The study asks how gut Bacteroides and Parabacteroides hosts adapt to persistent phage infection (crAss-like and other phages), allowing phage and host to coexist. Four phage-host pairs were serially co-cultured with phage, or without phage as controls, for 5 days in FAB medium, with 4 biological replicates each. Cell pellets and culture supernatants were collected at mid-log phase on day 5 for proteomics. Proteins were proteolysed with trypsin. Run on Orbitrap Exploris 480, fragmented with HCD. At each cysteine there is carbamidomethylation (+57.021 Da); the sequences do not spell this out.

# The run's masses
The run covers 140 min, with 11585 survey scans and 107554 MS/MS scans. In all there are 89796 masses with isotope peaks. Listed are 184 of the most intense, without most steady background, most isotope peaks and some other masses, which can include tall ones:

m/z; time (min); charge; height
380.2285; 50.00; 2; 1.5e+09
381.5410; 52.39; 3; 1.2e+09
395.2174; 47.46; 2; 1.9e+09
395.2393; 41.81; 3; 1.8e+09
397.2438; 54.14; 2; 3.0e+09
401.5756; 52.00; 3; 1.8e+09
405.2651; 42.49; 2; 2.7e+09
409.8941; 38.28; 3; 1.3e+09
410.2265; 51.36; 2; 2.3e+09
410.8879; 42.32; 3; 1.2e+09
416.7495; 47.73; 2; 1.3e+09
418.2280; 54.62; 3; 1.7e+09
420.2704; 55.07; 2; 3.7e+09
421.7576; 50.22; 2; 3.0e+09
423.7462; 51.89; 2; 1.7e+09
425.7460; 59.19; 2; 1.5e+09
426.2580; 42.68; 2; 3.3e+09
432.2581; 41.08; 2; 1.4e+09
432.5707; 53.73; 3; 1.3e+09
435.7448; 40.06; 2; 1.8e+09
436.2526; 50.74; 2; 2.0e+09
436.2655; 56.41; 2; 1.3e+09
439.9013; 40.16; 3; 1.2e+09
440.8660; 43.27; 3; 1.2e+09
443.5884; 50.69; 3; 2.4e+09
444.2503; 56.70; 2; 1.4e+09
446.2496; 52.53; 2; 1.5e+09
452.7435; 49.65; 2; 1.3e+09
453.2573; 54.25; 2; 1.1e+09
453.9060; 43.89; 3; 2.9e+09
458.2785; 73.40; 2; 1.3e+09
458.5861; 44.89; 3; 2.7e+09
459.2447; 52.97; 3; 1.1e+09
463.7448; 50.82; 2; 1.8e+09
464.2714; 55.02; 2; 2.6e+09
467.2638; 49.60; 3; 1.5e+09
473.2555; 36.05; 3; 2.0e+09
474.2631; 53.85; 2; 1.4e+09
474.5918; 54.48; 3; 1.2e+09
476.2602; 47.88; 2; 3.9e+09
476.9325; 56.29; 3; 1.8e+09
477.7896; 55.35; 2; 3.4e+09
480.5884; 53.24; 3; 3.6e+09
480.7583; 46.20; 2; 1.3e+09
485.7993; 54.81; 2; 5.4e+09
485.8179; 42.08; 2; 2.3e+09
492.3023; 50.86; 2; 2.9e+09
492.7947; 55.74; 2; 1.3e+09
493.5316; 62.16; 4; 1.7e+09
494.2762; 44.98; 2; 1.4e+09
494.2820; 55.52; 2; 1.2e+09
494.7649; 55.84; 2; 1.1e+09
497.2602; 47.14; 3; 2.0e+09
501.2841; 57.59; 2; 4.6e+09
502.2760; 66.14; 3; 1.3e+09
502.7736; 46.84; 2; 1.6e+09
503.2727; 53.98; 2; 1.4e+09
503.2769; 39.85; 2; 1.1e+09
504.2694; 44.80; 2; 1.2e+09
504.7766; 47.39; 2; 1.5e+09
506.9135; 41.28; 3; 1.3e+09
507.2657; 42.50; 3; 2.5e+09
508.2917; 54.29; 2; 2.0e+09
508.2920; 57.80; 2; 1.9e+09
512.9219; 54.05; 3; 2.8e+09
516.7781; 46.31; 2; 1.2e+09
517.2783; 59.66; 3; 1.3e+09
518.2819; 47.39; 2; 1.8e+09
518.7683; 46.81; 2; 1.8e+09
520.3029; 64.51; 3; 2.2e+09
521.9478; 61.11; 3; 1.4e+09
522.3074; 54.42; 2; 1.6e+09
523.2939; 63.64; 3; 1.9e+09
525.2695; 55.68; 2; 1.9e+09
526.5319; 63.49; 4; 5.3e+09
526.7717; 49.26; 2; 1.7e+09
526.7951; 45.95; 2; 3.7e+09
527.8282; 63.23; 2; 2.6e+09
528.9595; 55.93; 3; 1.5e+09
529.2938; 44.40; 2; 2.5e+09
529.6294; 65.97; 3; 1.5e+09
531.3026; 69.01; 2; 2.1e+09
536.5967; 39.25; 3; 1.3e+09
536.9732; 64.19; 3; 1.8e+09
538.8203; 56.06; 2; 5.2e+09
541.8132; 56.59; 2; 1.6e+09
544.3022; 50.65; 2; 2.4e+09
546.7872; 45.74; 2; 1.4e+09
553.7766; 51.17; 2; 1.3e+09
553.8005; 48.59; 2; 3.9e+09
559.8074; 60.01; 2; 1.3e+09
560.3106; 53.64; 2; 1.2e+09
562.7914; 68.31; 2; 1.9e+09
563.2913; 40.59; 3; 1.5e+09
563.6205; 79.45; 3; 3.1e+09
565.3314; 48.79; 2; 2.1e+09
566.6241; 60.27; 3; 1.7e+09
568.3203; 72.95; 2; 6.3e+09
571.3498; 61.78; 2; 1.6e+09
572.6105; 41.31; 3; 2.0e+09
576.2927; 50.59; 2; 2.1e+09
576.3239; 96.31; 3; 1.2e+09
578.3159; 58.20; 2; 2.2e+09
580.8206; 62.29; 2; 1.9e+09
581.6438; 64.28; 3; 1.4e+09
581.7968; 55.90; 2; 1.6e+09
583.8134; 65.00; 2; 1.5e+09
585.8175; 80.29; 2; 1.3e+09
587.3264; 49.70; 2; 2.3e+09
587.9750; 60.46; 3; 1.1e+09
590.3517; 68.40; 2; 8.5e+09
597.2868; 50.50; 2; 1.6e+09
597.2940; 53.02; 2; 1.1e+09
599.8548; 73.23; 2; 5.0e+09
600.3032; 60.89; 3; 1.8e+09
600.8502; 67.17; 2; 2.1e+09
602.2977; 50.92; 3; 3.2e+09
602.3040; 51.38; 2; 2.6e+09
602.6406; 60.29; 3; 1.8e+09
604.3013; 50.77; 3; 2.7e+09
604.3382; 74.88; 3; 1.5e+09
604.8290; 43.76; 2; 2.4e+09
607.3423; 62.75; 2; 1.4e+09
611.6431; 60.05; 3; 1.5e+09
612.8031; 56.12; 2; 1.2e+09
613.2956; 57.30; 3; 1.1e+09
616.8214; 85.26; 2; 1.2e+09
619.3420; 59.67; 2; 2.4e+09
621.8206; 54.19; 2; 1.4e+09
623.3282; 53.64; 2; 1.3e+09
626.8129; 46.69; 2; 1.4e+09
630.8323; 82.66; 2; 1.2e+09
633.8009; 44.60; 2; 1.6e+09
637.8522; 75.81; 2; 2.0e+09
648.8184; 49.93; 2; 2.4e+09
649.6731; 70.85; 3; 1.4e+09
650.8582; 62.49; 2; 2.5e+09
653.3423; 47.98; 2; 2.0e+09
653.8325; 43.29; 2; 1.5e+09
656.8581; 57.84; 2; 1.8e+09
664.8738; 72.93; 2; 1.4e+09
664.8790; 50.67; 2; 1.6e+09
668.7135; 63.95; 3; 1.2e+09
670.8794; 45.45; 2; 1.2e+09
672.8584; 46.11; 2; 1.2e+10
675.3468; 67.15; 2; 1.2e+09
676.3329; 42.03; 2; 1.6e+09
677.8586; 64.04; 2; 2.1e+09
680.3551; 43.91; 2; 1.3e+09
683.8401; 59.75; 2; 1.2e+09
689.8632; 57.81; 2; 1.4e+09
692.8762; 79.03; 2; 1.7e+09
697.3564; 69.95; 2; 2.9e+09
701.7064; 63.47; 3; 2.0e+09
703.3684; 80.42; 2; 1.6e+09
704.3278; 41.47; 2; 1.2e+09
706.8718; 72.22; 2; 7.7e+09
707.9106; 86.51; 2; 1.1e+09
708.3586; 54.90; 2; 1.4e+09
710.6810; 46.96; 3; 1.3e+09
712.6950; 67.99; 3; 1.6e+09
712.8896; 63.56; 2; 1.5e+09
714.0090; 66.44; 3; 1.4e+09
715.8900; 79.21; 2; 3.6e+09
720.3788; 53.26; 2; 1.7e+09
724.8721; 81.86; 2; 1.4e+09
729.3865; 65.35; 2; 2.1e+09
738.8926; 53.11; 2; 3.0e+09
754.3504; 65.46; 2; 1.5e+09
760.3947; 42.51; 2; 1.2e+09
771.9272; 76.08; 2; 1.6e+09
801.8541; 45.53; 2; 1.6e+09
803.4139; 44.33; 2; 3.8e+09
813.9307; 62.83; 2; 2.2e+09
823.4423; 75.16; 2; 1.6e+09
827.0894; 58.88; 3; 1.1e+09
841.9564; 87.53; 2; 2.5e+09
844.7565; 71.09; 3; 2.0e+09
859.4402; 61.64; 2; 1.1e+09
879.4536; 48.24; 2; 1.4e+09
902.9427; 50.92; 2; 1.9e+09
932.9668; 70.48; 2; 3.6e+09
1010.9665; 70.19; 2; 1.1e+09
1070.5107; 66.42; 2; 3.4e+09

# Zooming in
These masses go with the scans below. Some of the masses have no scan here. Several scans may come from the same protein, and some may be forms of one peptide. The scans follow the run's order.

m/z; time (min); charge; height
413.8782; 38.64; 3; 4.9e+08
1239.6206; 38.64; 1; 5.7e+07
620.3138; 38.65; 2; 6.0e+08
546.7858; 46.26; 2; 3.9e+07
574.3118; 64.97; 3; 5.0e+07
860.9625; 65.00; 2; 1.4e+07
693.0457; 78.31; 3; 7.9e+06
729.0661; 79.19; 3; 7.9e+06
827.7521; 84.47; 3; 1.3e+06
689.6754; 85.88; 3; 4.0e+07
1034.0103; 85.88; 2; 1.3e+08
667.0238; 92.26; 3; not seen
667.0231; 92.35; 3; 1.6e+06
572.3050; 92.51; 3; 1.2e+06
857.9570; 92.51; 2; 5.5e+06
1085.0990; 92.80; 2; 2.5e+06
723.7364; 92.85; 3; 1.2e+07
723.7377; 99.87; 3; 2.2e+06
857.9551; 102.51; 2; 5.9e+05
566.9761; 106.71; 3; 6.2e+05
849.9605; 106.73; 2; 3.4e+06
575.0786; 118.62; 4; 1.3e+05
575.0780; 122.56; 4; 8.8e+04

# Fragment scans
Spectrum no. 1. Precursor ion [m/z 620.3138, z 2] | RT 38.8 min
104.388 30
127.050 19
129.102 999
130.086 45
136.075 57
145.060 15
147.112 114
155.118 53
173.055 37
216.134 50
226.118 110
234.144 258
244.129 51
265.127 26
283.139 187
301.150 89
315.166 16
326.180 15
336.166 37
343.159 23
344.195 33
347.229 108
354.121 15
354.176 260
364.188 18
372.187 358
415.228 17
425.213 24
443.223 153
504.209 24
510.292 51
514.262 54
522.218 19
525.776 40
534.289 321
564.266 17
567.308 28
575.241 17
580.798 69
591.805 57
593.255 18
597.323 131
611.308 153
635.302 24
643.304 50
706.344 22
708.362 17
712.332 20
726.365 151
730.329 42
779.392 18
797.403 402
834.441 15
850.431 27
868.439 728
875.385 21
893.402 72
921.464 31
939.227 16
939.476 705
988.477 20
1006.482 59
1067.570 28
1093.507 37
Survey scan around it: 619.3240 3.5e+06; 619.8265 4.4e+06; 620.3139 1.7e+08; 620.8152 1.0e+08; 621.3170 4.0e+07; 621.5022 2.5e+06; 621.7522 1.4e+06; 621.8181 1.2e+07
Peaks accounted for: 147.112: y1 | 234.144: y2 | 347.229: y3 | 510.292: y4 | 597.323: y5 | 726.365: y6 | 797.403: y7 | 868.439: y8 | 939.476: y9 | 1067.570: y10 | 534.289: y10^2+ | 591.805: y11^2+ | 173.055: b2 | 301.150: b3 | 372.187: b4 | 443.223: b5 | 514.262: b6 | 643.304: b7 | 730.329: b8 | 893.402: b9 | 1006.482: b10 | 1093.507: b11 | 129.102: y1-H2O | 130.086: y1-NH3 | 216.134: y2-H2O | 708.362: y6-H2O | 779.392: y7-H2O | 850.431: y8-H2O | 921.464: y9-H2O | 525.776: y10-NH3^2+ | 283.139: b3-H2O | 354.176: b4-H2O | 425.213: b5-H2O | 875.385: b9-H2O | 988.477: b10-H2O | 145.060: a2 | 344.195: a4 | 415.228: a5 | 611.308: parent-H2O^2+ | 244.129: DK internal | 315.166: DKA internal | 343.159: AAAE internal | 364.188: SYL internal | 136.075: imm. Y
Candidates:
1. GDKAAAESYLSK (0.99)
From: Tetratricopeptide repeat protein (DWX27_16610, A0A412P5Y6, Bacteroides intestinalis)

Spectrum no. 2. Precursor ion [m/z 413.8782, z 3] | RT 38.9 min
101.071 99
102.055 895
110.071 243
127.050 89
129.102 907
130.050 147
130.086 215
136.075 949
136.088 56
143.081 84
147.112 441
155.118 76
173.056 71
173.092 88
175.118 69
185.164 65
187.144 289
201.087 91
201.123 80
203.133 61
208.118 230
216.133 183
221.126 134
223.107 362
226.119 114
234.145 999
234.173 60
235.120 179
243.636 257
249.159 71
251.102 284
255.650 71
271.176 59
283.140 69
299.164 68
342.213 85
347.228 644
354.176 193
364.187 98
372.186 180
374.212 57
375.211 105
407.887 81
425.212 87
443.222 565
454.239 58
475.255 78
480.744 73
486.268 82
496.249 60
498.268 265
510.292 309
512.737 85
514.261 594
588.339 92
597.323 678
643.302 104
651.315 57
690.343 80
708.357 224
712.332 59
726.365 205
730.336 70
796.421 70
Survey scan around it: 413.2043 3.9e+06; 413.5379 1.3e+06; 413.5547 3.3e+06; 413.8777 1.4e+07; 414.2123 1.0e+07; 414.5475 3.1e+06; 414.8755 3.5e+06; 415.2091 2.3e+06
Same neutral mass as scan 1, at another charge and at about the same time. The peaks in common include scan 1's b7, b8, y1, y2, y3, y4, y5 and y6.
Peaks accounted for: 147.112: y1 | 234.145: y2 | 347.228: y3 | 510.292: y4 | 255.650: y4^2+ | 597.323: y5 | 299.164: y5^2+ | 726.365: y6 | 173.056: b2 | 372.186: b4 | 443.222: b5 | 514.261: b6 | 643.302: b7 | 730.336: b8 | 129.102: y1-H2O | 130.086: y1-NH3 | 216.133: y2-H2O | 708.357: y6-H2O | 283.140: b3-H2O | 354.176: b4-H2O | 425.212: b5-H2O | 496.249: b6-H2O | 486.268: a6 | 143.081: AA internal | 173.092: AE-CO internal | 201.087: AE internal | 201.123: LS internal | 223.107: SY-CO internal | 251.102: SY internal | 271.176: KAA internal | 342.213: KAAA internal | 364.187: SYL internal | 102.055: imm. E | 136.075: imm. Y
Candidates:
1. GDKAAAESYLSK (0.99)
From: Tetratricopeptide repeat protein (DWX27_16610, A0A412P5Y6, Bacteroides intestinalis)

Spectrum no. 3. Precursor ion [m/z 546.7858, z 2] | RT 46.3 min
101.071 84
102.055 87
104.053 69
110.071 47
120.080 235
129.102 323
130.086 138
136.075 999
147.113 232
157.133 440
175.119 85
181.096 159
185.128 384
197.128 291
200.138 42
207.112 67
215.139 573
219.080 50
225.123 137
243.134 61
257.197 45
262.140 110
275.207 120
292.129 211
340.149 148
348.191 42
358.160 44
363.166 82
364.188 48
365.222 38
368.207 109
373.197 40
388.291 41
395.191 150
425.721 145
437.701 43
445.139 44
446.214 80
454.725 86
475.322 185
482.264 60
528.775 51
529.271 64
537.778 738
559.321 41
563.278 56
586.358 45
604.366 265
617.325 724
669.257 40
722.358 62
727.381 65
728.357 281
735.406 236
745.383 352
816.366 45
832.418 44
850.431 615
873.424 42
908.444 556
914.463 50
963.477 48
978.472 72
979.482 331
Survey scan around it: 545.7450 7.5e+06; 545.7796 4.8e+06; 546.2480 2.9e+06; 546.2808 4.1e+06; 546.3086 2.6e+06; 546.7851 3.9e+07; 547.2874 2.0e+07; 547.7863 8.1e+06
Peaks accounted for: 147.113: y1 | 262.140: y2 | 617.325: y6 | 745.383: y7 | 373.197: y7^2+ | 908.444: y8 | 454.725: y8^2+ | 979.482: y9 | 185.128: b2 | 348.191: b3 | 129.102: y1-H2O | 130.086: y1-NH3 | 728.357: y7-NH3 | 364.188: y7-H2O^2+ | 446.214: y8-NH3^2+ | 529.271: b5-H2O | 157.133: a2 | 537.778: parent-H2O^2+ | 292.129: YQ internal | 363.166: AYQ internal | 101.071: imm. Q | 136.075: imm. Y
Candidates:
1. LAYQAGNLDK (0.45)
2. LAYQAGNIDK (0.45)
The sequence fits with Ile and with Leu.
From: Tetratricopeptide repeat protein (DWX27_16610, A0A412P5Y6, Bacteroides intestinalis)
Likely co-fragmented peptide: ELDMESLKK (2+, m/z 546.78): 243.134: b2 | 275.207: y2 | 358.160: b3 | 388.291: y3 | 475.322: y4 | 604.366: y5 | 735.406: y6 | 850.431: y7

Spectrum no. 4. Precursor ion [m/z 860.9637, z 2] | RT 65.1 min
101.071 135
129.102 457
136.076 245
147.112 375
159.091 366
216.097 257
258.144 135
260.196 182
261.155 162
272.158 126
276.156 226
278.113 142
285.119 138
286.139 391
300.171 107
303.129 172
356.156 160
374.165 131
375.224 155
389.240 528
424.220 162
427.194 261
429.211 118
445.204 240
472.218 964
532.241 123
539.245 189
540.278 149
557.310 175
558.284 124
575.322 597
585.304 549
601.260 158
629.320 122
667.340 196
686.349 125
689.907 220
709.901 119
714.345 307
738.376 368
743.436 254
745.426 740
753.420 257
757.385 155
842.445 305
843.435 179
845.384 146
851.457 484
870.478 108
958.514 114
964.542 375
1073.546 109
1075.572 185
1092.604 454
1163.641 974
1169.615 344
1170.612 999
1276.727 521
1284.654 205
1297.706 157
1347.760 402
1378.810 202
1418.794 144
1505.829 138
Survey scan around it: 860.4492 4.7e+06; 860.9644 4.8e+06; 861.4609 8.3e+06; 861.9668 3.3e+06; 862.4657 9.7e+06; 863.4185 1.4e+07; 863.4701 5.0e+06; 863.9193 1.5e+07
Peaks accounted for: 147.112: y1 | 261.155: y2 | 424.220: y3 | 539.245: y4 | 667.340: y5 | 738.376: y6 | 851.457: y7 | 964.542: y8 | 1092.604: y9 | 1163.641: y10 | 1276.727: y11 | 1347.760: y12 | 1418.794: y13 | 709.901: y13^2+ | 1505.829: y14 | 753.420: y14^2+ | 216.097: b2 | 303.129: b3 | 374.165: b4 | 445.204: b5 | 558.284: b6 | 629.320: b7 | 757.385: b8 | 1297.706: b13 | 129.102: y1-H2O | 1075.572: y9-NH3 | 285.119: b3-H2O | 356.156: b4-H2O | 427.194: b5-H2O | 540.278: b6-H2O | 278.113: YN internal | 101.071: imm. Q | 136.076: imm. Y
Candidates:
1. TNSAALAQILAKDYNK (0.99)
From: Tetratricopeptide repeat protein (DWX27_16610, A0A412P5Y6, Bacteroides intestinalis)
Likely co-fragmented peptide: IGTYNPNTNPATVDLK (2+, m/z 859.45): 260.196: y2 | 272.158: b3 | 375.224: y3 | 958.514: y9 | 1169.615: y11

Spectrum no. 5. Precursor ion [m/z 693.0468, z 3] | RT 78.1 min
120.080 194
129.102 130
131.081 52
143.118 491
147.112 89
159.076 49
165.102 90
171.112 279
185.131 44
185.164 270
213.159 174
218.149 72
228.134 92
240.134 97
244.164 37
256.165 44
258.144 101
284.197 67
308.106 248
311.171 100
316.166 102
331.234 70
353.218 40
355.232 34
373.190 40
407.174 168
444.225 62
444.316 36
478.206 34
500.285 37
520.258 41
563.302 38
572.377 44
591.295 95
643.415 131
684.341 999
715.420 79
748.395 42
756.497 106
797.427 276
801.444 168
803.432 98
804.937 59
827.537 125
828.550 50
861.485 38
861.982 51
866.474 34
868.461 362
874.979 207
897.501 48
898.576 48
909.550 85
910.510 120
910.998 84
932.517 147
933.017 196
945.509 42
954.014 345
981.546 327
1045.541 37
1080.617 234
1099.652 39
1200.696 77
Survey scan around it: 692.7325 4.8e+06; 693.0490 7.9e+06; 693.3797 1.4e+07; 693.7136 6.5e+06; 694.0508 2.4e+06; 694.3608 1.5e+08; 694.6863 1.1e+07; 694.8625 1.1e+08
Peaks accounted for: 147.112: y1 | 218.149: y2 | 331.234: y3 | 444.316: y4 | 572.377: y5 | 643.415: y6 | 756.497: y7 | 827.537: y8 | 898.576: y9 | 1099.652: y11 | 1200.696: y12 | 715.420: y14^2+ | 801.444: y16^2+ | 874.979: y17^2+ | 954.014: y19^2+ | 171.112: b2 | 258.144: b3 | 129.102: y1-H2O | 866.474: y17-NH3^2+ | 945.509: y19-NH3^2+ | 240.134: b3-H2O | 311.171: b4-H2O | 143.118: a2 | 256.165: AAL internal | 355.232: QIL internal | 120.080: imm. F
Candidates:
1. AVSAFGDTKTNSAALAQILAK (0.99)
From: Tetratricopeptide repeat protein (DWX27_16610, A0A412P5Y6, Bacteroides intestinalis)

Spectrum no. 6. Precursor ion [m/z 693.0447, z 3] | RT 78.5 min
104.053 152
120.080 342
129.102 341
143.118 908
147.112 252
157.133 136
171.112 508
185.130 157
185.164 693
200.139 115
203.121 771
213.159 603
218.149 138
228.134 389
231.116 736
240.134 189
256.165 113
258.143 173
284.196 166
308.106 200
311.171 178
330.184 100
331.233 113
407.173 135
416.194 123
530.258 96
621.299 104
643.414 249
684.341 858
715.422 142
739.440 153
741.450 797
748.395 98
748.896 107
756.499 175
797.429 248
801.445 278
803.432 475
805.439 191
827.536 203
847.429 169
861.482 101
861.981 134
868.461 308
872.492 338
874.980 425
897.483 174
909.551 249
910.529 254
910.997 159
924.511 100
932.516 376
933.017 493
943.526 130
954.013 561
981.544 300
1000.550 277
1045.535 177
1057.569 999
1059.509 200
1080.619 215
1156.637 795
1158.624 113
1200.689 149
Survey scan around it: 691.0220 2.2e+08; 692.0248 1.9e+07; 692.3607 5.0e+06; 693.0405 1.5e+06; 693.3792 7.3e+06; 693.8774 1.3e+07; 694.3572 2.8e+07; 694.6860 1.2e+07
The same precursor as scan 5 and at about the same time. Shared peaks include that scan's y6, y7, y8, y12, y14^2+, y16^2+, y17^2+ and y19^2+.
Peaks accounted for: 147.112: y1 | 218.149: y2 | 331.233: y3 | 643.414: y6 | 756.499: y7 | 827.536: y8 | 1200.689: y12 | 715.422: y14^2+ | 801.445: y16^2+ | 874.980: y17^2+ | 954.013: y19^2+ | 171.112: b2 | 258.143: b3 | 129.102: y1-H2O | 200.139: y2-H2O | 240.134: b3-H2O | 311.171: b4-H2O | 143.118: a2 | 256.165: AAL internal | 120.080: imm. F
Candidates:
1. AVSAFGDTKTNSAALAQILAK (0.99)
From: Tetratricopeptide repeat protein (DWX27_16610, A0A412P5Y6, Bacteroides intestinalis)

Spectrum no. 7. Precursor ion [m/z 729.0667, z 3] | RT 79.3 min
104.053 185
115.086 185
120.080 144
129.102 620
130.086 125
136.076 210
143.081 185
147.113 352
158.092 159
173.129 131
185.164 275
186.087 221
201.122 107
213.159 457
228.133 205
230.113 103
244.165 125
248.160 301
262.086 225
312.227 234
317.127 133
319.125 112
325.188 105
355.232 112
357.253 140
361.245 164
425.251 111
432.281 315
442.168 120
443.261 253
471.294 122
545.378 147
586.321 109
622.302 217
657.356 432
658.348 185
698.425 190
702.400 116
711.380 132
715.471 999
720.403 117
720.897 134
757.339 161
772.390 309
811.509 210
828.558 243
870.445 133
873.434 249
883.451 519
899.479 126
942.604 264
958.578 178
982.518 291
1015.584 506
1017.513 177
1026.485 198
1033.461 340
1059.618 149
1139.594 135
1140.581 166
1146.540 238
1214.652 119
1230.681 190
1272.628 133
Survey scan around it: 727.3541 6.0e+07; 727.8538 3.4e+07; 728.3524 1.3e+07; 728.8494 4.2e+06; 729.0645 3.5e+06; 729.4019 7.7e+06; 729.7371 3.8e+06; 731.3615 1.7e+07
Peaks accounted for: 147.113: y1 | 248.160: y2 | 361.245: y3 | 432.281: y4 | 715.471: y7 | 828.558: y8 | 942.604: y9 | 143.081: b2 | 230.113: b3 | 471.294: b5 | 586.321: b6 | 657.356: b7 | 883.451: b9 | 982.518: b10 | 622.302: b12^2+ | 129.102: y1-H2O | 130.086: y1-NH3 | 325.188: b4-H2O | 115.086: a2 | 355.232: GLIA internal | 104.053: imm. M
Candidates:
1. AASIKDAPEVNM[Oxidation]NLGLIALTK (0.99)
From: Tetratricopeptide repeat protein (DWX27_16610, A0A412P5Y6, Bacteroides intestinalis)

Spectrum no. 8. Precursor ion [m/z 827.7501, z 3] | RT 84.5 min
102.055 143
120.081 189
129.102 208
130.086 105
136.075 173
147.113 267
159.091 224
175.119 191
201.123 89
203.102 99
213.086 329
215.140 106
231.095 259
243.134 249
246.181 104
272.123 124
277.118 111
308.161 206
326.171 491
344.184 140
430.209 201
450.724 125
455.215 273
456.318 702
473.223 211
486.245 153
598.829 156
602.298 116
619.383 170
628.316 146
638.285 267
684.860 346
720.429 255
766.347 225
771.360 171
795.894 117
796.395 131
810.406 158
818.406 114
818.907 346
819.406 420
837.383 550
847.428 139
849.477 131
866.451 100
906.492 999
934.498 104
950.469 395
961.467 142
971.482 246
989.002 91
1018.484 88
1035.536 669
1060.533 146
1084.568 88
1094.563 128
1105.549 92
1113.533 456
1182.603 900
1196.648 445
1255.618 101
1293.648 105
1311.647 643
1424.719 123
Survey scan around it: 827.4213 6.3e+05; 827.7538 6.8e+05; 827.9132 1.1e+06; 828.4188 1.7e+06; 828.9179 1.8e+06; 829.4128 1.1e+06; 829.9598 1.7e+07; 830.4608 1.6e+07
Peaks accounted for: 175.119: y1 | 638.285: y5 | 766.347: y6 | 837.383: y7 | 950.469: y8 | 1113.533: y9 | 450.724: b9^2+ | 971.482: b10 | 486.245: b10^2+ | 1084.568: b11 | 1255.618: b13 | 628.316: b13^2+ | 684.860: b14^2+ | 102.055: imm. E | 136.075: imm. Y
Candidates:
1. ASGAKELNEALGNLYIAQGQYDR (0.90)
From: Tetratricopeptide repeat protein (DWX27_16610, A0A412P5Y6, Bacteroides intestinalis)

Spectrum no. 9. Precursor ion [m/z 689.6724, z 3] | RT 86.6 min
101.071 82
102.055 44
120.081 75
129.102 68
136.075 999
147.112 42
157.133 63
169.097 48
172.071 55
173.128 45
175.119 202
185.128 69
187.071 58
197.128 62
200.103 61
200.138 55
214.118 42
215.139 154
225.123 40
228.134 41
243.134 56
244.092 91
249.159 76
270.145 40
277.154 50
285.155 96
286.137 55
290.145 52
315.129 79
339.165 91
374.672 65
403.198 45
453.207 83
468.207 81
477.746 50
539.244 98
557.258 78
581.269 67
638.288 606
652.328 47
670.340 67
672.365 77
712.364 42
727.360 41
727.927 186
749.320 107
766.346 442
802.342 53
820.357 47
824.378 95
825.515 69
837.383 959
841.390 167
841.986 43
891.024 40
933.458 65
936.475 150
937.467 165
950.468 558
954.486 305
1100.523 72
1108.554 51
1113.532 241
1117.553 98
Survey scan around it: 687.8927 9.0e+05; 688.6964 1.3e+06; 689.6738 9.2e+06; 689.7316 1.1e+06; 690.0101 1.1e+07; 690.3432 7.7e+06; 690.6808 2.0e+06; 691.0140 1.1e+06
Compared with scan 8, this peptide measures about 414.23 Da lighter. The peaks in common include scan 8's y1, y5, y6, y7, y8 and y9. Moved by the same mass: that scan's b10 to 557.258 (b5 here), b11 to 670.340 (b6 here).
Peaks accounted for: 175.119: y1 | 290.145: y2 | 453.207: y3 | 581.269: y4 | 638.288: y5 | 766.346: y6 | 837.383: y7 | 950.468: y8 | 1113.532: y9 | 243.134: b2 | 557.258: b5 | 670.340: b6 | 727.360: b7 | 954.486: b9 | 1117.553: b10 | 749.320: y6-NH3 | 374.672: y6-H2O^2+ | 820.357: y7-NH3 | 225.123: b2-H2O | 339.165: b3-H2O | 468.207: b4-H2O | 539.244: b5-H2O | 652.328: b6-H2O | 824.378: b8-NH3 | 936.475: b9-H2O | 937.467: b9-NH3 | 1100.523: b10-NH3 | 102.055: a1 | 215.139: a2 | 157.133: AL-CO internal | 172.071: GN internal | 185.128: AL internal | 200.103: AQ internal | 200.138: LN-CO internal | 228.134: LN internal | 244.092: NE internal | 249.159: LY-CO internal | 277.154: LY internal | 285.155: LGN internal | 315.129: NEA internal | 101.071: imm. Q | 136.075: imm. Y
Candidates:
1. ELNEALGNLYIAQGQYDR (0.99)
From: Tetratricopeptide repeat protein (DWX27_16610, A0A412P5Y6, Bacteroides intestinalis)

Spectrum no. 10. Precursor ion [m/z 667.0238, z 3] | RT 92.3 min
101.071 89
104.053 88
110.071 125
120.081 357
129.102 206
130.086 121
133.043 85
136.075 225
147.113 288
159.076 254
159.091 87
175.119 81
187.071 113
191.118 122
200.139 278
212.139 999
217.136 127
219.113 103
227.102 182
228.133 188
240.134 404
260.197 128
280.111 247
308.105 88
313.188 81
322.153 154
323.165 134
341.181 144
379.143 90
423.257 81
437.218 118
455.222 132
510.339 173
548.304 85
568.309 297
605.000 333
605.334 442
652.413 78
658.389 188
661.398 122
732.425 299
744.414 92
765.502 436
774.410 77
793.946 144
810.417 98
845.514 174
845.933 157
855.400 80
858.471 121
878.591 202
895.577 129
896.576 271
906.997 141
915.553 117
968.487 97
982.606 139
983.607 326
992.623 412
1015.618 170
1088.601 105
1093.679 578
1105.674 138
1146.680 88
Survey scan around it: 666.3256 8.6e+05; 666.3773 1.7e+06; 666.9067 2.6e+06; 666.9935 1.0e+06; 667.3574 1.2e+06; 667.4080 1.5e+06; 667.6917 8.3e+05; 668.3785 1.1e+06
Peaks accounted for: 147.113: y1 | 548.304: y5 | 732.425: y7 | 845.514: y8 | 423.257: y8^2+ | 1015.618: y10 | 744.414: y14^2+ | 793.946: y15^2+ | 858.471: y16^2+ | 906.997: y17^2+ | 605.000: y17^3+ | 187.071: b2 | 129.102: y1-H2O | 130.086: y1-NH3 | 159.076: a2 | 104.053: imm. M | 605.334: y17^3+ M+1
Candidates:
1. DAPEVNMNLGLIALTKGDK (0.99)
From: Tetratricopeptide repeat protein (DWX27_16610, A0A412P5Y6, Bacteroides intestinalis)

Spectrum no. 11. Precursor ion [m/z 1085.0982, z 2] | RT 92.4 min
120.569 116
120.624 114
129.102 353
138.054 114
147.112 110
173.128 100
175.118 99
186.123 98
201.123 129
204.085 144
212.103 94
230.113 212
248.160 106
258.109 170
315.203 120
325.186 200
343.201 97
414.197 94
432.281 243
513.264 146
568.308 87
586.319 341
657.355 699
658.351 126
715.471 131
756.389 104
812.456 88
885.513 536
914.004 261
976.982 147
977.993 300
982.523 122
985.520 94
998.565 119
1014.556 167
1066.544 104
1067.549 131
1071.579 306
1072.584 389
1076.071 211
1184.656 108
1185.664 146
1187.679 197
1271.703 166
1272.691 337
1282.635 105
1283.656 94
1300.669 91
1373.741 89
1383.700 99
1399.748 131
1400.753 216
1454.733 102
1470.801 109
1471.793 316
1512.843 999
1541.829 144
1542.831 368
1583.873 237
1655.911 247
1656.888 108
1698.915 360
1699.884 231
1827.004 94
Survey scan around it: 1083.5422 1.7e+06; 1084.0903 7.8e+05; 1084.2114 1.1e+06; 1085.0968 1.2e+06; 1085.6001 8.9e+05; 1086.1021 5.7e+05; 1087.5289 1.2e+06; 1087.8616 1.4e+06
Compared with scan 7, the neutral mass is about 16.00 Da lighter. Shared peaks include scan 7's b3, b6, b7, b10, y1, y2, y4 and y7.
Peaks accounted for: 147.112: y1 | 248.160: y2 | 432.281: y4 | 715.471: y7 | 1187.679: y11 | 1512.843: y14 | 1583.873: y15 | 1698.915: y16 | 1827.004: y17 | 914.004: y17^2+ | 230.113: b3 | 343.201: b4 | 586.319: b6 | 657.355: b7 | 982.523: b10 | 1454.733: b14 | 129.102: y1-H2O | 212.103: b3-H2O | 325.186: b4-H2O | 568.308: b6-H2O | 315.203: a4
Candidates:
1. AASIKDAPEVNMNLGLIALTK (0.99)
From: Tetratricopeptide repeat protein (DWX27_16610, A0A412P5Y6, Bacteroides intestinalis)

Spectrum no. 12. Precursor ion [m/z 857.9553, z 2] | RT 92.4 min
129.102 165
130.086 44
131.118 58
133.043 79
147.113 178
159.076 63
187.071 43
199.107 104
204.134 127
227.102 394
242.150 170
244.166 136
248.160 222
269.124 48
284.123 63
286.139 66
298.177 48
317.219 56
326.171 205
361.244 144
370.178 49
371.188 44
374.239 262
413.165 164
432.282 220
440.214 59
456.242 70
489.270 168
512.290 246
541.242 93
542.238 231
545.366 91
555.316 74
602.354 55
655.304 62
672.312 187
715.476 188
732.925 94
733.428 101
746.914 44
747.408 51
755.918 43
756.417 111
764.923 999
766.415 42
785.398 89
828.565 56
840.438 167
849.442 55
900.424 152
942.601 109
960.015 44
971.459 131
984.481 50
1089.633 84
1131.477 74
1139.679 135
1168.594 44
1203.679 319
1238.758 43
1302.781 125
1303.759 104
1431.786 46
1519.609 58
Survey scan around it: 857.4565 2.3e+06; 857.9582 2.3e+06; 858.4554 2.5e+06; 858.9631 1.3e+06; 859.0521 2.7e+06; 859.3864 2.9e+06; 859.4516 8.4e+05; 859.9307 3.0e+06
Compared with scan 7, this peptide measures about 470.28 Da lighter. Recurring here: that scan's y1, y2, y3, y4, y7 and y9. Shifted by that mass: scan 7's b7 to 187.071 (b2 here), b9 to 413.165 (b4 here).
Peaks accounted for: 147.113: y1 | 248.160: y2 | 361.244: y3 | 432.282: y4 | 545.366: y5 | 715.476: y7 | 942.601: y9 | 1089.633: y10 | 1203.679: y11 | 1431.786: y13 | 764.923: y14^2+ | 187.071: b2 | 284.123: b3 | 413.165: b4 | 129.102: y1-H2O | 130.086: y1-NH3 | 1139.679: y11-CH4SO | 732.925: y14-CH4SO^2+ | 755.918: y14-H2O^2+ | 756.417: y14-NH3^2+ | 159.076: a2 | 849.442: parent-NH3^2+ | 199.107: PE-CO internal | 227.102: PE internal | 326.171: PEV internal | 440.214: PEVN internal | 733.428: y14-CH4SO^2+ M+1
Candidates:
1. DAPEVNM[Oxidation]NLGLIALTK (0.99)
From: Tetratricopeptide repeat protein (DWX27_16610, A0A412P5Y6, Bacteroides intestinalis)

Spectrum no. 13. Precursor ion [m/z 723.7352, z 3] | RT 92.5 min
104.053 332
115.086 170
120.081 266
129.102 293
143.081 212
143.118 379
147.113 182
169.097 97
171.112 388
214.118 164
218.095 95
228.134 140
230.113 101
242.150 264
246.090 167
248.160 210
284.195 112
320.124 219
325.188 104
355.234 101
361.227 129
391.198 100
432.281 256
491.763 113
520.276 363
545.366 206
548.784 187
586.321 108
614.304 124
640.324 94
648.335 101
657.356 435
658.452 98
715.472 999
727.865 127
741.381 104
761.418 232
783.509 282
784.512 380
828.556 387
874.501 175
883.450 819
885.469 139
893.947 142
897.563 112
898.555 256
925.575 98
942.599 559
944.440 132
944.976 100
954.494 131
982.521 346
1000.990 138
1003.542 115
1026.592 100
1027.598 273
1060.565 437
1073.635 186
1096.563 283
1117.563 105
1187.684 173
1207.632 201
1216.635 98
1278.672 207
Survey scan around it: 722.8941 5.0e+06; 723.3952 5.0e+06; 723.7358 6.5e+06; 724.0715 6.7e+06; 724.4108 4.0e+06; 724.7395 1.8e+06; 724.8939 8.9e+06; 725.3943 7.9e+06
Same neutral mass as scan 11, at another charge and at about the same time. Shared peaks include scan 11's b6, b7, b10, y1, y2, y4, y7 and y11.
Peaks accounted for: 147.113: y1 | 248.160: y2 | 432.281: y4 | 545.366: y5 | 658.452: y6 | 715.472: y7 | 828.556: y8 | 942.599: y9 | 1073.635: y10 | 1187.684: y11 | 143.081: b2 | 230.113: b3 | 586.321: b6 | 657.356: b7 | 883.450: b9 | 982.521: b10 | 491.763: b10^2+ | 1096.563: b11 | 548.784: b11^2+ | 614.304: b12^2+ | 727.865: b14^2+ | 129.102: y1-H2O | 925.575: y9-NH3 | 325.188: b4-H2O | 640.324: b7-NH3 | 1003.542: b20-NH3^2+ | 115.086: a2 | 143.118: LG-CO internal | 169.097: AP internal | 171.112: LG internal | 214.118: VN internal | 218.095: NM-CO internal | 228.134: NL internal | 246.090: NM internal | 284.195: LGL internal | 355.234: GLIA internal | 104.053: imm. M
Candidates:
1. AASIKDAPEVNMNLGLIALTK (0.99)
From: Tetratricopeptide repeat protein (DWX27_16610, A0A412P5Y6, Bacteroides intestinalis)

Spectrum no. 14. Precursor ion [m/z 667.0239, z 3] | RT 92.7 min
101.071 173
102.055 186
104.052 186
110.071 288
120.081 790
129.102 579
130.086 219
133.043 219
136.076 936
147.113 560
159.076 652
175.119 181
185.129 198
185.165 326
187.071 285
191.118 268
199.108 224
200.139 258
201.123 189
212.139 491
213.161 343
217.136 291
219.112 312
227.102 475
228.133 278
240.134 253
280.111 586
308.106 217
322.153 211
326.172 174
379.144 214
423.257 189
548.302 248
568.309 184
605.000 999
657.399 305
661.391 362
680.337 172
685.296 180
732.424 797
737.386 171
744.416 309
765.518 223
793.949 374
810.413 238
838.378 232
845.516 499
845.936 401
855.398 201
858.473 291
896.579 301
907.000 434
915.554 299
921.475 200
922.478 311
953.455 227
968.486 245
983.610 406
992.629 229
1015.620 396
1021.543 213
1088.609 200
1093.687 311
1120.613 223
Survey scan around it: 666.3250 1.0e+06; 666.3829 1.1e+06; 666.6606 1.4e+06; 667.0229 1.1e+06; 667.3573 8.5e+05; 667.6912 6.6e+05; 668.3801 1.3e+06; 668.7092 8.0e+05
The same precursor as scan 10 and at about the same time. Shared peaks include that scan's y8, y8^2+, y10, y14^2+, y15^2+, y16^2+, y17^2+ and y17^3+.
Peaks accounted for: 147.113: y1 | 548.302: y5 | 661.391: y6 | 732.424: y7 | 845.516: y8 | 423.257: y8^2+ | 1015.620: y10 | 744.416: y14^2+ | 793.949: y15^2+ | 858.473: y16^2+ | 907.000: y17^2+ | 605.000: y17^3+ | 187.071: b2 | 129.102: y1-H2O | 130.086: y1-NH3 | 159.076: a2 | 326.172: PEV internal | 685.296: PEVNMN internal | 102.055: imm. E | 104.052: imm. M
Candidates:
1. DAPEVNMNLGLIALTKGDK (0.99)
From: Tetratricopeptide repeat protein (DWX27_16610, A0A412P5Y6, Bacteroides intestinalis)

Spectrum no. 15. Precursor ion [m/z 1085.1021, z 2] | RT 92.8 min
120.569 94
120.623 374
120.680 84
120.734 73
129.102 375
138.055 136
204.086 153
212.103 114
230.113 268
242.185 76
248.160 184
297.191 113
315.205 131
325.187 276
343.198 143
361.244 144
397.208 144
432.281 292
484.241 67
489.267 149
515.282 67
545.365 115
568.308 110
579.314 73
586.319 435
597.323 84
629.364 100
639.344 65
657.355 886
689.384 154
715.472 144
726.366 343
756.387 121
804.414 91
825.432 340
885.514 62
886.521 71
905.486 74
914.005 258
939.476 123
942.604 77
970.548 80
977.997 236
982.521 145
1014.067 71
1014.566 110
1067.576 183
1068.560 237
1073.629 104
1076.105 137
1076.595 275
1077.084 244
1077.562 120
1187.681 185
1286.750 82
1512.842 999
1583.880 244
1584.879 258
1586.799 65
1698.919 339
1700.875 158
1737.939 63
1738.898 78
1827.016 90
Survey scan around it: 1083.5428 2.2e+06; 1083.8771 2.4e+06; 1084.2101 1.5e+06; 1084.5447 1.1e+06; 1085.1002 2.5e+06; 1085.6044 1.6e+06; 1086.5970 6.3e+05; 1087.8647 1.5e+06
Same neutral mass as scan 13, at another charge and at about the same time. The peaks in common include that scan's b10, y2, y4, y5, y7, y9, y10 and y11.
Peaks accounted for: 248.160: y2 | 361.244: y3 | 432.281: y4 | 545.365: y5 | 715.472: y7 | 942.604: y9 | 1073.629: y10 | 1187.681: y11 | 1286.750: y12 | 1512.842: y14 | 1583.880: y15 | 1698.919: y16 | 1827.016: y17 | 914.005: y17^2+ | 970.548: y18^2+ | 1014.067: y19^2+ | 230.113: b3 | 343.198: b4 | 586.319: b6 | 657.355: b7 | 982.521: b10 | 756.387: b15^2+ | 1737.939: b17 | 129.102: y1-H2O | 905.486: y17-NH3^2+ | 212.103: b3-H2O | 325.187: b4-H2O | 568.308: b6-H2O | 639.344: b7-H2O | 804.414: b16-NH3^2+ | 315.205: a4 | 629.364: a7 | 1076.105: parent-H2O^2+ | 1076.595: parent-NH3^2+ | 242.185: IK internal | 397.208: APEV internal | 1014.566: y19^2+ M+1 | 1584.879: y15 M+1
Candidates:
1. AASIKDAPEVNMNLGLIALTK (0.99)
From: Tetratricopeptide repeat protein (DWX27_16610, A0A412P5Y6, Bacteroides intestinalis)

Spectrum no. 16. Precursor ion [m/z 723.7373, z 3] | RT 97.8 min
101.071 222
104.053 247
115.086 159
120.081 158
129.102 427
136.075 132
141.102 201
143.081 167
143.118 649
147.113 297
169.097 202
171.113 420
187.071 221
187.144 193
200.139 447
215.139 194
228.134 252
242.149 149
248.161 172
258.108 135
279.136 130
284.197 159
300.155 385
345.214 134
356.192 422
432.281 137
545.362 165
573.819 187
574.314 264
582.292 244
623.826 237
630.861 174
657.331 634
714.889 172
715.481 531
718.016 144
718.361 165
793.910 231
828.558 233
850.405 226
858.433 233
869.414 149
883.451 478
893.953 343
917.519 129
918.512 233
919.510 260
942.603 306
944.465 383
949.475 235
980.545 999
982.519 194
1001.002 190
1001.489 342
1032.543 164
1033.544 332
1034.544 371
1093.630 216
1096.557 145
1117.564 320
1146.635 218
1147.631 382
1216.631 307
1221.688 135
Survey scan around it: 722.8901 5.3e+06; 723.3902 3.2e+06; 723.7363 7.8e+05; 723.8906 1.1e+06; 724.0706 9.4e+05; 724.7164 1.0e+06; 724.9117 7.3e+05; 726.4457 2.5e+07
The same neutral mass as scan 15, in a different charge state, but 5 min later. Shared peaks include scan 15's b10, y2, y4, y5 and y9.
Peaks accounted for: 147.113: y1 | 248.161: y2 | 432.281: y4 | 545.362: y5 | 828.558: y8 | 942.603: y9 | 143.081: b2 | 883.451: b9 | 982.519: b10 | 1096.557: b11 | 129.102: y1-H2O | 115.086: a2 | 104.053: imm. M
Candidates:
1. AASIKDAPEVNMNLGLIALTK (0.99)
From: Tetratricopeptide repeat protein (DWX27_16610, A0A412P5Y6, Bacteroides intestinalis)

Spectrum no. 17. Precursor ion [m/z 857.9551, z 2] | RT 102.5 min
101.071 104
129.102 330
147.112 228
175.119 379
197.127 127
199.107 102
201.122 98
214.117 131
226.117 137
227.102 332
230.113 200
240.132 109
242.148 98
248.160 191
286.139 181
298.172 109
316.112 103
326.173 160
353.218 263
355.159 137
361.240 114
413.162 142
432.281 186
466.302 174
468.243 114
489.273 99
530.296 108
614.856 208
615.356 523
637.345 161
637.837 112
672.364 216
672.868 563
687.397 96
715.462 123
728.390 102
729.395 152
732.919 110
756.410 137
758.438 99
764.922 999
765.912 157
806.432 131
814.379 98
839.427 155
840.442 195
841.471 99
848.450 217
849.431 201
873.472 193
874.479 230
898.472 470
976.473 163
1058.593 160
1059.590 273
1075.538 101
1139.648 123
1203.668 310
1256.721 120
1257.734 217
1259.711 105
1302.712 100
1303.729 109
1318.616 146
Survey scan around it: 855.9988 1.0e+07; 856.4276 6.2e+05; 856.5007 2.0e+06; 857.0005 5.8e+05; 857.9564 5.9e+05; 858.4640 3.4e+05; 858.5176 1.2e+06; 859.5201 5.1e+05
The same precursor as scan 12, but 10 min later. Recurring here: scan 12's b4, y1, y2, y3, y4, y7, y11 and y14^2+.
Peaks accounted for: 147.112: y1 | 248.160: y2 | 361.240: y3 | 432.281: y4 | 715.462: y7 | 1203.668: y11 | 1302.712: y12 | 764.922: y14^2+ | 413.162: b4 | 129.102: y1-H2O | 732.919: y14-CH4SO^2+ | 756.410: y14-NH3^2+ | 849.431: parent-NH3^2+
Candidates:
1. DAPEVNM[Oxidation]NLGLIALTK (0.99)
From: Tetratricopeptide repeat protein (DWX27_16610, A0A412P5Y6, Bacteroides intestinalis)

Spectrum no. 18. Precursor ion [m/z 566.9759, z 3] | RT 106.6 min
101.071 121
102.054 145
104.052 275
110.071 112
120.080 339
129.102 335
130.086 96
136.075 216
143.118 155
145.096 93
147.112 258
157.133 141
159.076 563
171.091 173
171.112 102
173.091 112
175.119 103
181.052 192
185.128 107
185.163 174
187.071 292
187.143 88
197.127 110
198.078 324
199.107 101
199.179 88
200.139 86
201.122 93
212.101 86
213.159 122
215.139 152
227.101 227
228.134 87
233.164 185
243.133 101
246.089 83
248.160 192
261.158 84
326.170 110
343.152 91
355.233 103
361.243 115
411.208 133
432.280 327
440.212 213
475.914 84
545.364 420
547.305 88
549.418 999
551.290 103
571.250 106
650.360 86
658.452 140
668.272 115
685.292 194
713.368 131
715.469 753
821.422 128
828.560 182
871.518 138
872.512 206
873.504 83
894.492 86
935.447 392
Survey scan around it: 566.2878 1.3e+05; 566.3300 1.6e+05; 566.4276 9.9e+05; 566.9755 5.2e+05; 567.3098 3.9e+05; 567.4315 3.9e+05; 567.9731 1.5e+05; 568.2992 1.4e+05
Compared with scan 17, this peptide measures about 15.99 Da lighter. Shared peaks include scan 17's y1, y2, y3, y4 and y7.
Peaks accounted for: 147.112: y1 | 248.160: y2 | 361.243: y3 | 432.280: y4 | 545.364: y5 | 658.452: y6 | 715.469: y7 | 828.560: y8 | 187.071: b2 | 129.102: y1-H2O | 130.086: y1-NH3 | 159.076: a2 | 326.170: PEV internal | 355.233: GLIA internal | 440.212: PEVN internal | 571.250: PEVNM internal | 685.292: PEVNMN internal | 102.054: imm. E | 104.052: imm. M
Candidates:
1. DAPEVNMNLGLIALTK (0.99)
From: Tetratricopeptide repeat protein (DWX27_16610, A0A412P5Y6, Bacteroides intestinalis)

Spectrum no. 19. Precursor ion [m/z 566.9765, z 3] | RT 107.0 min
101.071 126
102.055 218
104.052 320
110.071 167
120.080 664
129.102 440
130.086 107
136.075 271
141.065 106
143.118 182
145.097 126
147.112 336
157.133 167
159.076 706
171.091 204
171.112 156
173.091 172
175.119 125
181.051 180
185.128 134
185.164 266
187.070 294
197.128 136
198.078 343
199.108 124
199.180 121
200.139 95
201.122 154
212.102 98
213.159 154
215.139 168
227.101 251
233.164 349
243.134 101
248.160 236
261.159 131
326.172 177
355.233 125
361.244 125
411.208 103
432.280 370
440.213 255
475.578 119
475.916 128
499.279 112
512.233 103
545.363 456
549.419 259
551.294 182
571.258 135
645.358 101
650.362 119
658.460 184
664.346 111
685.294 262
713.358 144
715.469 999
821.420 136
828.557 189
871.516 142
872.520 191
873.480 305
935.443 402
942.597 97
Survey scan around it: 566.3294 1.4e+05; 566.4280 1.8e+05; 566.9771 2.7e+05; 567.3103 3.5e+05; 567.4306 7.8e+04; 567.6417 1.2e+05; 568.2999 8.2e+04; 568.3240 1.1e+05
Same precursor as scan 18 and at about the same time. Recurring here: scan 18's b2, y1, y2, y3, y4, y5, y7 and y8.
Peaks accounted for: 147.112: y1 | 248.160: y2 | 361.244: y3 | 432.280: y4 | 545.363: y5 | 715.469: y7 | 828.557: y8 | 942.597: y9 | 187.070: b2 | 512.233: b5 | 129.102: y1-H2O | 130.086: y1-NH3 | 159.076: a2 | 326.172: PEV internal | 355.233: GLIA internal | 440.213: PEVN internal | 685.294: PEVNMN internal | 102.055: imm. E | 104.052: imm. M
Candidates:
1. DAPEVNMNLGLIALTK (0.99)
From: Tetratricopeptide repeat protein (DWX27_16610, A0A412P5Y6, Bacteroides intestinalis)

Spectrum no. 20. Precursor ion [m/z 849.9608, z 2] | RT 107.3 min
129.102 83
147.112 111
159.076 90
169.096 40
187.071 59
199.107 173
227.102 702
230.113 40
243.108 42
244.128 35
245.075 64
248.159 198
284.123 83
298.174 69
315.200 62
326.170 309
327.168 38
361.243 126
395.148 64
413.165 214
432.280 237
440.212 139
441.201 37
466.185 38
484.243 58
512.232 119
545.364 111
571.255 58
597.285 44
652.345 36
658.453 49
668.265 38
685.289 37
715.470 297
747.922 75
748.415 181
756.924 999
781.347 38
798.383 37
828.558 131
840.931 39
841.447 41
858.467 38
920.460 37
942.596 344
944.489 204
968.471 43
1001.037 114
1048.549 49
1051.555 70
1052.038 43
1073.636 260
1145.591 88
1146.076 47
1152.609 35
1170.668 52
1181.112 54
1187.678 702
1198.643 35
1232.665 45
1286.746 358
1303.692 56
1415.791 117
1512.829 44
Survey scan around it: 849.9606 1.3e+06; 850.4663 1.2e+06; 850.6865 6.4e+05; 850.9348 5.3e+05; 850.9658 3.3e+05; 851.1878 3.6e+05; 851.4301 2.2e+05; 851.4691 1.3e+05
The same neutral mass as scan 19, in a different charge state and at about the same time. Shared peaks include scan 19's y1, y2, y3, y4, y5, y7, y8 and y9.
Peaks accounted for: 147.112: y1 | 248.159: y2 | 361.243: y3 | 432.280: y4 | 545.364: y5 | 658.453: y6 | 715.470: y7 | 828.558: y8 | 942.596: y9 | 1073.636: y10 | 1187.678: y11 | 1286.746: y12 | 1415.791: y13 | 1512.829: y14 | 756.924: y14^2+ | 187.071: b2 | 284.123: b3 | 413.165: b4 | 512.232: b5 | 129.102: y1-H2O | 747.922: y14-H2O^2+ | 748.415: y14-NH3^2+ | 159.076: a2 | 841.447: parent-NH3^2+ | 169.096: AP internal | 199.107: PE-CO internal | 227.102: PE internal | 326.170: PEV internal | 440.212: PEVN internal | 571.255: PEVNM internal
Candidates:
1. DAPEVNMNLGLIALTK (0.99)
From: Tetratricopeptide repeat protein (DWX27_16610, A0A412P5Y6, Bacteroides intestinalis)

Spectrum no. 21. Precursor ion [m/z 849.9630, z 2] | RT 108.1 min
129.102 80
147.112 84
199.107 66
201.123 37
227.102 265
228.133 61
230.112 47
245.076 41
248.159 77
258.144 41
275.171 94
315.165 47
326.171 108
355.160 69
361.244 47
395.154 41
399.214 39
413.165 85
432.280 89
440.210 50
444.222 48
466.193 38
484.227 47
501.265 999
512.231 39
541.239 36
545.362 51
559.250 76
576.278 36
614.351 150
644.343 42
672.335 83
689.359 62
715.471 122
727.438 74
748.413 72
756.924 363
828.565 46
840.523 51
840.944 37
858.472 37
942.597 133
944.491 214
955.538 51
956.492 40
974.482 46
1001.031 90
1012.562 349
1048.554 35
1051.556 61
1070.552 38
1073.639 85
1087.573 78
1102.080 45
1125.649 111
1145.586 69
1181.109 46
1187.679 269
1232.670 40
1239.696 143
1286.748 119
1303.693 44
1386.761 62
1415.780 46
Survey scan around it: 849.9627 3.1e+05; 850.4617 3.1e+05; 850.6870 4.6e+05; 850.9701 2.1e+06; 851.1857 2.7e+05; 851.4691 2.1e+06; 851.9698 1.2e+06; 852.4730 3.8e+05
The same neutral mass as scan 19, in a different charge state. The peaks in common include that scan's y1, y2, y3, y4, y5, y7, y8 and y9.
Peaks accounted for: 147.112: y1 | 248.159: y2 | 361.244: y3 | 432.280: y4 | 545.362: y5 | 715.471: y7 | 828.565: y8 | 942.597: y9 | 1073.639: y10 | 1187.679: y11 | 1286.748: y12 | 1415.780: y13 | 756.924: y14^2+ | 413.165: b4 | 512.231: b5 | 129.102: y1-H2O | 748.413: y14-NH3^2+ | 395.154: b4-H2O | 840.944: parent-H2O^2+ | 326.171: PEV internal | 440.210: PEVN internal
Candidates:
1. DAPEVNMNLGLIALTK (0.90)
From: Tetratricopeptide repeat protein (DWX27_16610, A0A412P5Y6, Bacteroides intestinalis)

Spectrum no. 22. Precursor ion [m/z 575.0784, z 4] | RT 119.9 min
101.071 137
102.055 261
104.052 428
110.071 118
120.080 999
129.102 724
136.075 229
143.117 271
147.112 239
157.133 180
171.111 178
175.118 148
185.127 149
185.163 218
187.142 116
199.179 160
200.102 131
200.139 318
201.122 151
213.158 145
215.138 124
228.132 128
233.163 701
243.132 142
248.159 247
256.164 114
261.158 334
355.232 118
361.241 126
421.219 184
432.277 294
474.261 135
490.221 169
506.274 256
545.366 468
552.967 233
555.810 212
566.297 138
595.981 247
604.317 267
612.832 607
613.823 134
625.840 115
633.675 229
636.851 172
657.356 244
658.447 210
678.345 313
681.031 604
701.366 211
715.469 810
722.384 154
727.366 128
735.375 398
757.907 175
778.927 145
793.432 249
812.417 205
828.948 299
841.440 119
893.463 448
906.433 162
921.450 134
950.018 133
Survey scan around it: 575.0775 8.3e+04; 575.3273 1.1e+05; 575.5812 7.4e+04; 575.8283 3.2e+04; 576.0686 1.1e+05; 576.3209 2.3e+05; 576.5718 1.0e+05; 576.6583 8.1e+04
Compared with scan 16, this peptide measures about 128.09 Da heavier. Shared peaks include scan 16's y1, y2, y4 and y5.
Peaks accounted for: 147.112: y1 | 248.159: y2 | 361.241: y3 | 432.277: y4 | 545.366: y5 | 658.447: y6 | 715.469: y7 | 200.139: b2 | 506.274: b10^2+ | 555.810: b11^2+ | 612.832: b12^2+ | 678.345: b13^2+ | 735.375: b14^2+ | 129.102: y1-H2O | 841.440: y16-NH3^2+ | 604.317: b12-NH3^2+ | 355.232: GLIA internal | 102.055: imm. E | 104.052: imm. M
Candidates:
1. KAASIKDAPEVNMNLGLIALTK (0.99)
From: Tetratricopeptide repeat protein (DWX27_16610, A0A412P5Y6, Bacteroides intestinalis)

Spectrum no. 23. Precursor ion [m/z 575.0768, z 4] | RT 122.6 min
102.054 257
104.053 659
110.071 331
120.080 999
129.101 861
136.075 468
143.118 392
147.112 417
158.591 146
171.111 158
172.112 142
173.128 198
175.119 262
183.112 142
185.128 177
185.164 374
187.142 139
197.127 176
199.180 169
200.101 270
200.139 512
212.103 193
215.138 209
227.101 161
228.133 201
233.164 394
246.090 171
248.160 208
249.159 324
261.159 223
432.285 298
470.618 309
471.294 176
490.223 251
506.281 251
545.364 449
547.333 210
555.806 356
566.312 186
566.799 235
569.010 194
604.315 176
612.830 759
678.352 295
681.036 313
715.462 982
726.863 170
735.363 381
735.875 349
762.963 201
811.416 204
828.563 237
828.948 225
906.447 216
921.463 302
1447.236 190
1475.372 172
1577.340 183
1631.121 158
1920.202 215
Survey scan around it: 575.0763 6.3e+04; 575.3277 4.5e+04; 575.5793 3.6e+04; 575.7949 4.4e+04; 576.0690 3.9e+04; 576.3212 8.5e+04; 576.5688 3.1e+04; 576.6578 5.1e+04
Same precursor as scan 22, but 3 min later. The peaks in common include that scan's b12^2+, b13^2+, b14^2+, y1, y2, y4, y5 and y7.
Peaks accounted for: 147.112: y1 | 248.160: y2 | 432.285: y4 | 545.364: y5 | 715.462: y7 | 828.563: y8 | 200.139: b2 | 471.294: b5 | 506.281: b10^2+ | 555.806: b11^2+ | 612.830: b12^2+ | 678.352: b13^2+ | 735.363: b14^2+ | 129.101: y1-H2O | 183.112: b2-NH3 | 604.315: b12-NH3^2+ | 726.863: b14-NH3^2+ | 811.416: b16-H2O^2+ | 102.054: imm. E | 104.053: imm. M
Candidates:
1. KAASIKDAPEVNMNLGLIALTK (0.99)
From: Tetratricopeptide repeat protein (DWX27_16610, A0A412P5Y6, Bacteroides intestinalis)

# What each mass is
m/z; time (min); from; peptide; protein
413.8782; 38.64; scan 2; GDKAAAESYLSK; Tetratricopeptide repeat protein (A0A412P5Y6)
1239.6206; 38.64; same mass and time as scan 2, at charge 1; GDKAAAESYLSK; Tetratricopeptide repeat protein (A0A412P5Y6)
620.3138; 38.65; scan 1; GDKAAAESYLSK; Tetratricopeptide repeat protein (A0A412P5Y6)
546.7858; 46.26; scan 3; LAYQAGNLDK (I or L uncertain); Tetratricopeptide repeat protein (A0A412P5Y6)
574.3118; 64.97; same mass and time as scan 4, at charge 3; TNSAALAQILAKDYNK; Tetratricopeptide repeat protein (A0A412P5Y6)
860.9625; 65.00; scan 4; TNSAALAQILAKDYNK; Tetratricopeptide repeat protein (A0A412P5Y6)
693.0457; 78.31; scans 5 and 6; AVSAFGDTKTNSAALAQILAK; Tetratricopeptide repeat protein (A0A412P5Y6)
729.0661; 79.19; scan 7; AASIKDAPEVNM[Oxidation]NLGLIALTK; Tetratricopeptide repeat protein (A0A412P5Y6)
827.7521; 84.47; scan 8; ASGAKELNEALGNLYIAQGQYDR; Tetratricopeptide repeat protein (A0A412P5Y6)
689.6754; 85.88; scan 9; ELNEALGNLYIAQGQYDR; Tetratricopeptide repeat protein (A0A412P5Y6)
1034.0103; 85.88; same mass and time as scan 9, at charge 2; ELNEALGNLYIAQGQYDR; Tetratricopeptide repeat protein (A0A412P5Y6)
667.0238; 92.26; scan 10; DAPEVNMNLGLIALTKGDK; Tetratricopeptide repeat protein (A0A412P5Y6)
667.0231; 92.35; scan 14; DAPEVNMNLGLIALTKGDK; Tetratricopeptide repeat protein (A0A412P5Y6)
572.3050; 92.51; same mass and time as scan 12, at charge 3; DAPEVNM[Oxidation]NLGLIALTK; Tetratricopeptide repeat protein (A0A412P5Y6)
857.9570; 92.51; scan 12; DAPEVNM[Oxidation]NLGLIALTK; Tetratricopeptide repeat protein (A0A412P5Y6)
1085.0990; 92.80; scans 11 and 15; AASIKDAPEVNMNLGLIALTK; Tetratricopeptide repeat protein (A0A412P5Y6)
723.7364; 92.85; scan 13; AASIKDAPEVNMNLGLIALTK; Tetratricopeptide repeat protein (A0A412P5Y6)
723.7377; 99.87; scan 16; AASIKDAPEVNMNLGLIALTK; Tetratricopeptide repeat protein (A0A412P5Y6)
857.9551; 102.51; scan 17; DAPEVNM[Oxidation]NLGLIALTK; Tetratricopeptide repeat protein (A0A412P5Y6)
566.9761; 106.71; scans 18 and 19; DAPEVNMNLGLIALTK; Tetratricopeptide repeat protein (A0A412P5Y6)
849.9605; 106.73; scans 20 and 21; DAPEVNMNLGLIALTK; Tetratricopeptide repeat protein (A0A412P5Y6)
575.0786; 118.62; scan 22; KAASIKDAPEVNMNLGLIALTK; Tetratricopeptide repeat protein (A0A412P5Y6)
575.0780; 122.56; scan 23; KAASIKDAPEVNMNLGLIALTK; Tetratricopeptide repeat protein (A0A412P5Y6)

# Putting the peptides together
- Scans 1, 2, 3, 4, 5, 6, 7, 8, 9, 10, 11, 12, 13, 14, 15, 16, 17, 18, 19, 20, 21, 22 and 23: 10 peptides of Tetratricopeptide repeat protein (DWX27_16610, A0A412P5Y6, Bacteroides intestinalis). These scans cover residues 396-405 and 412-493 of its 563 residues.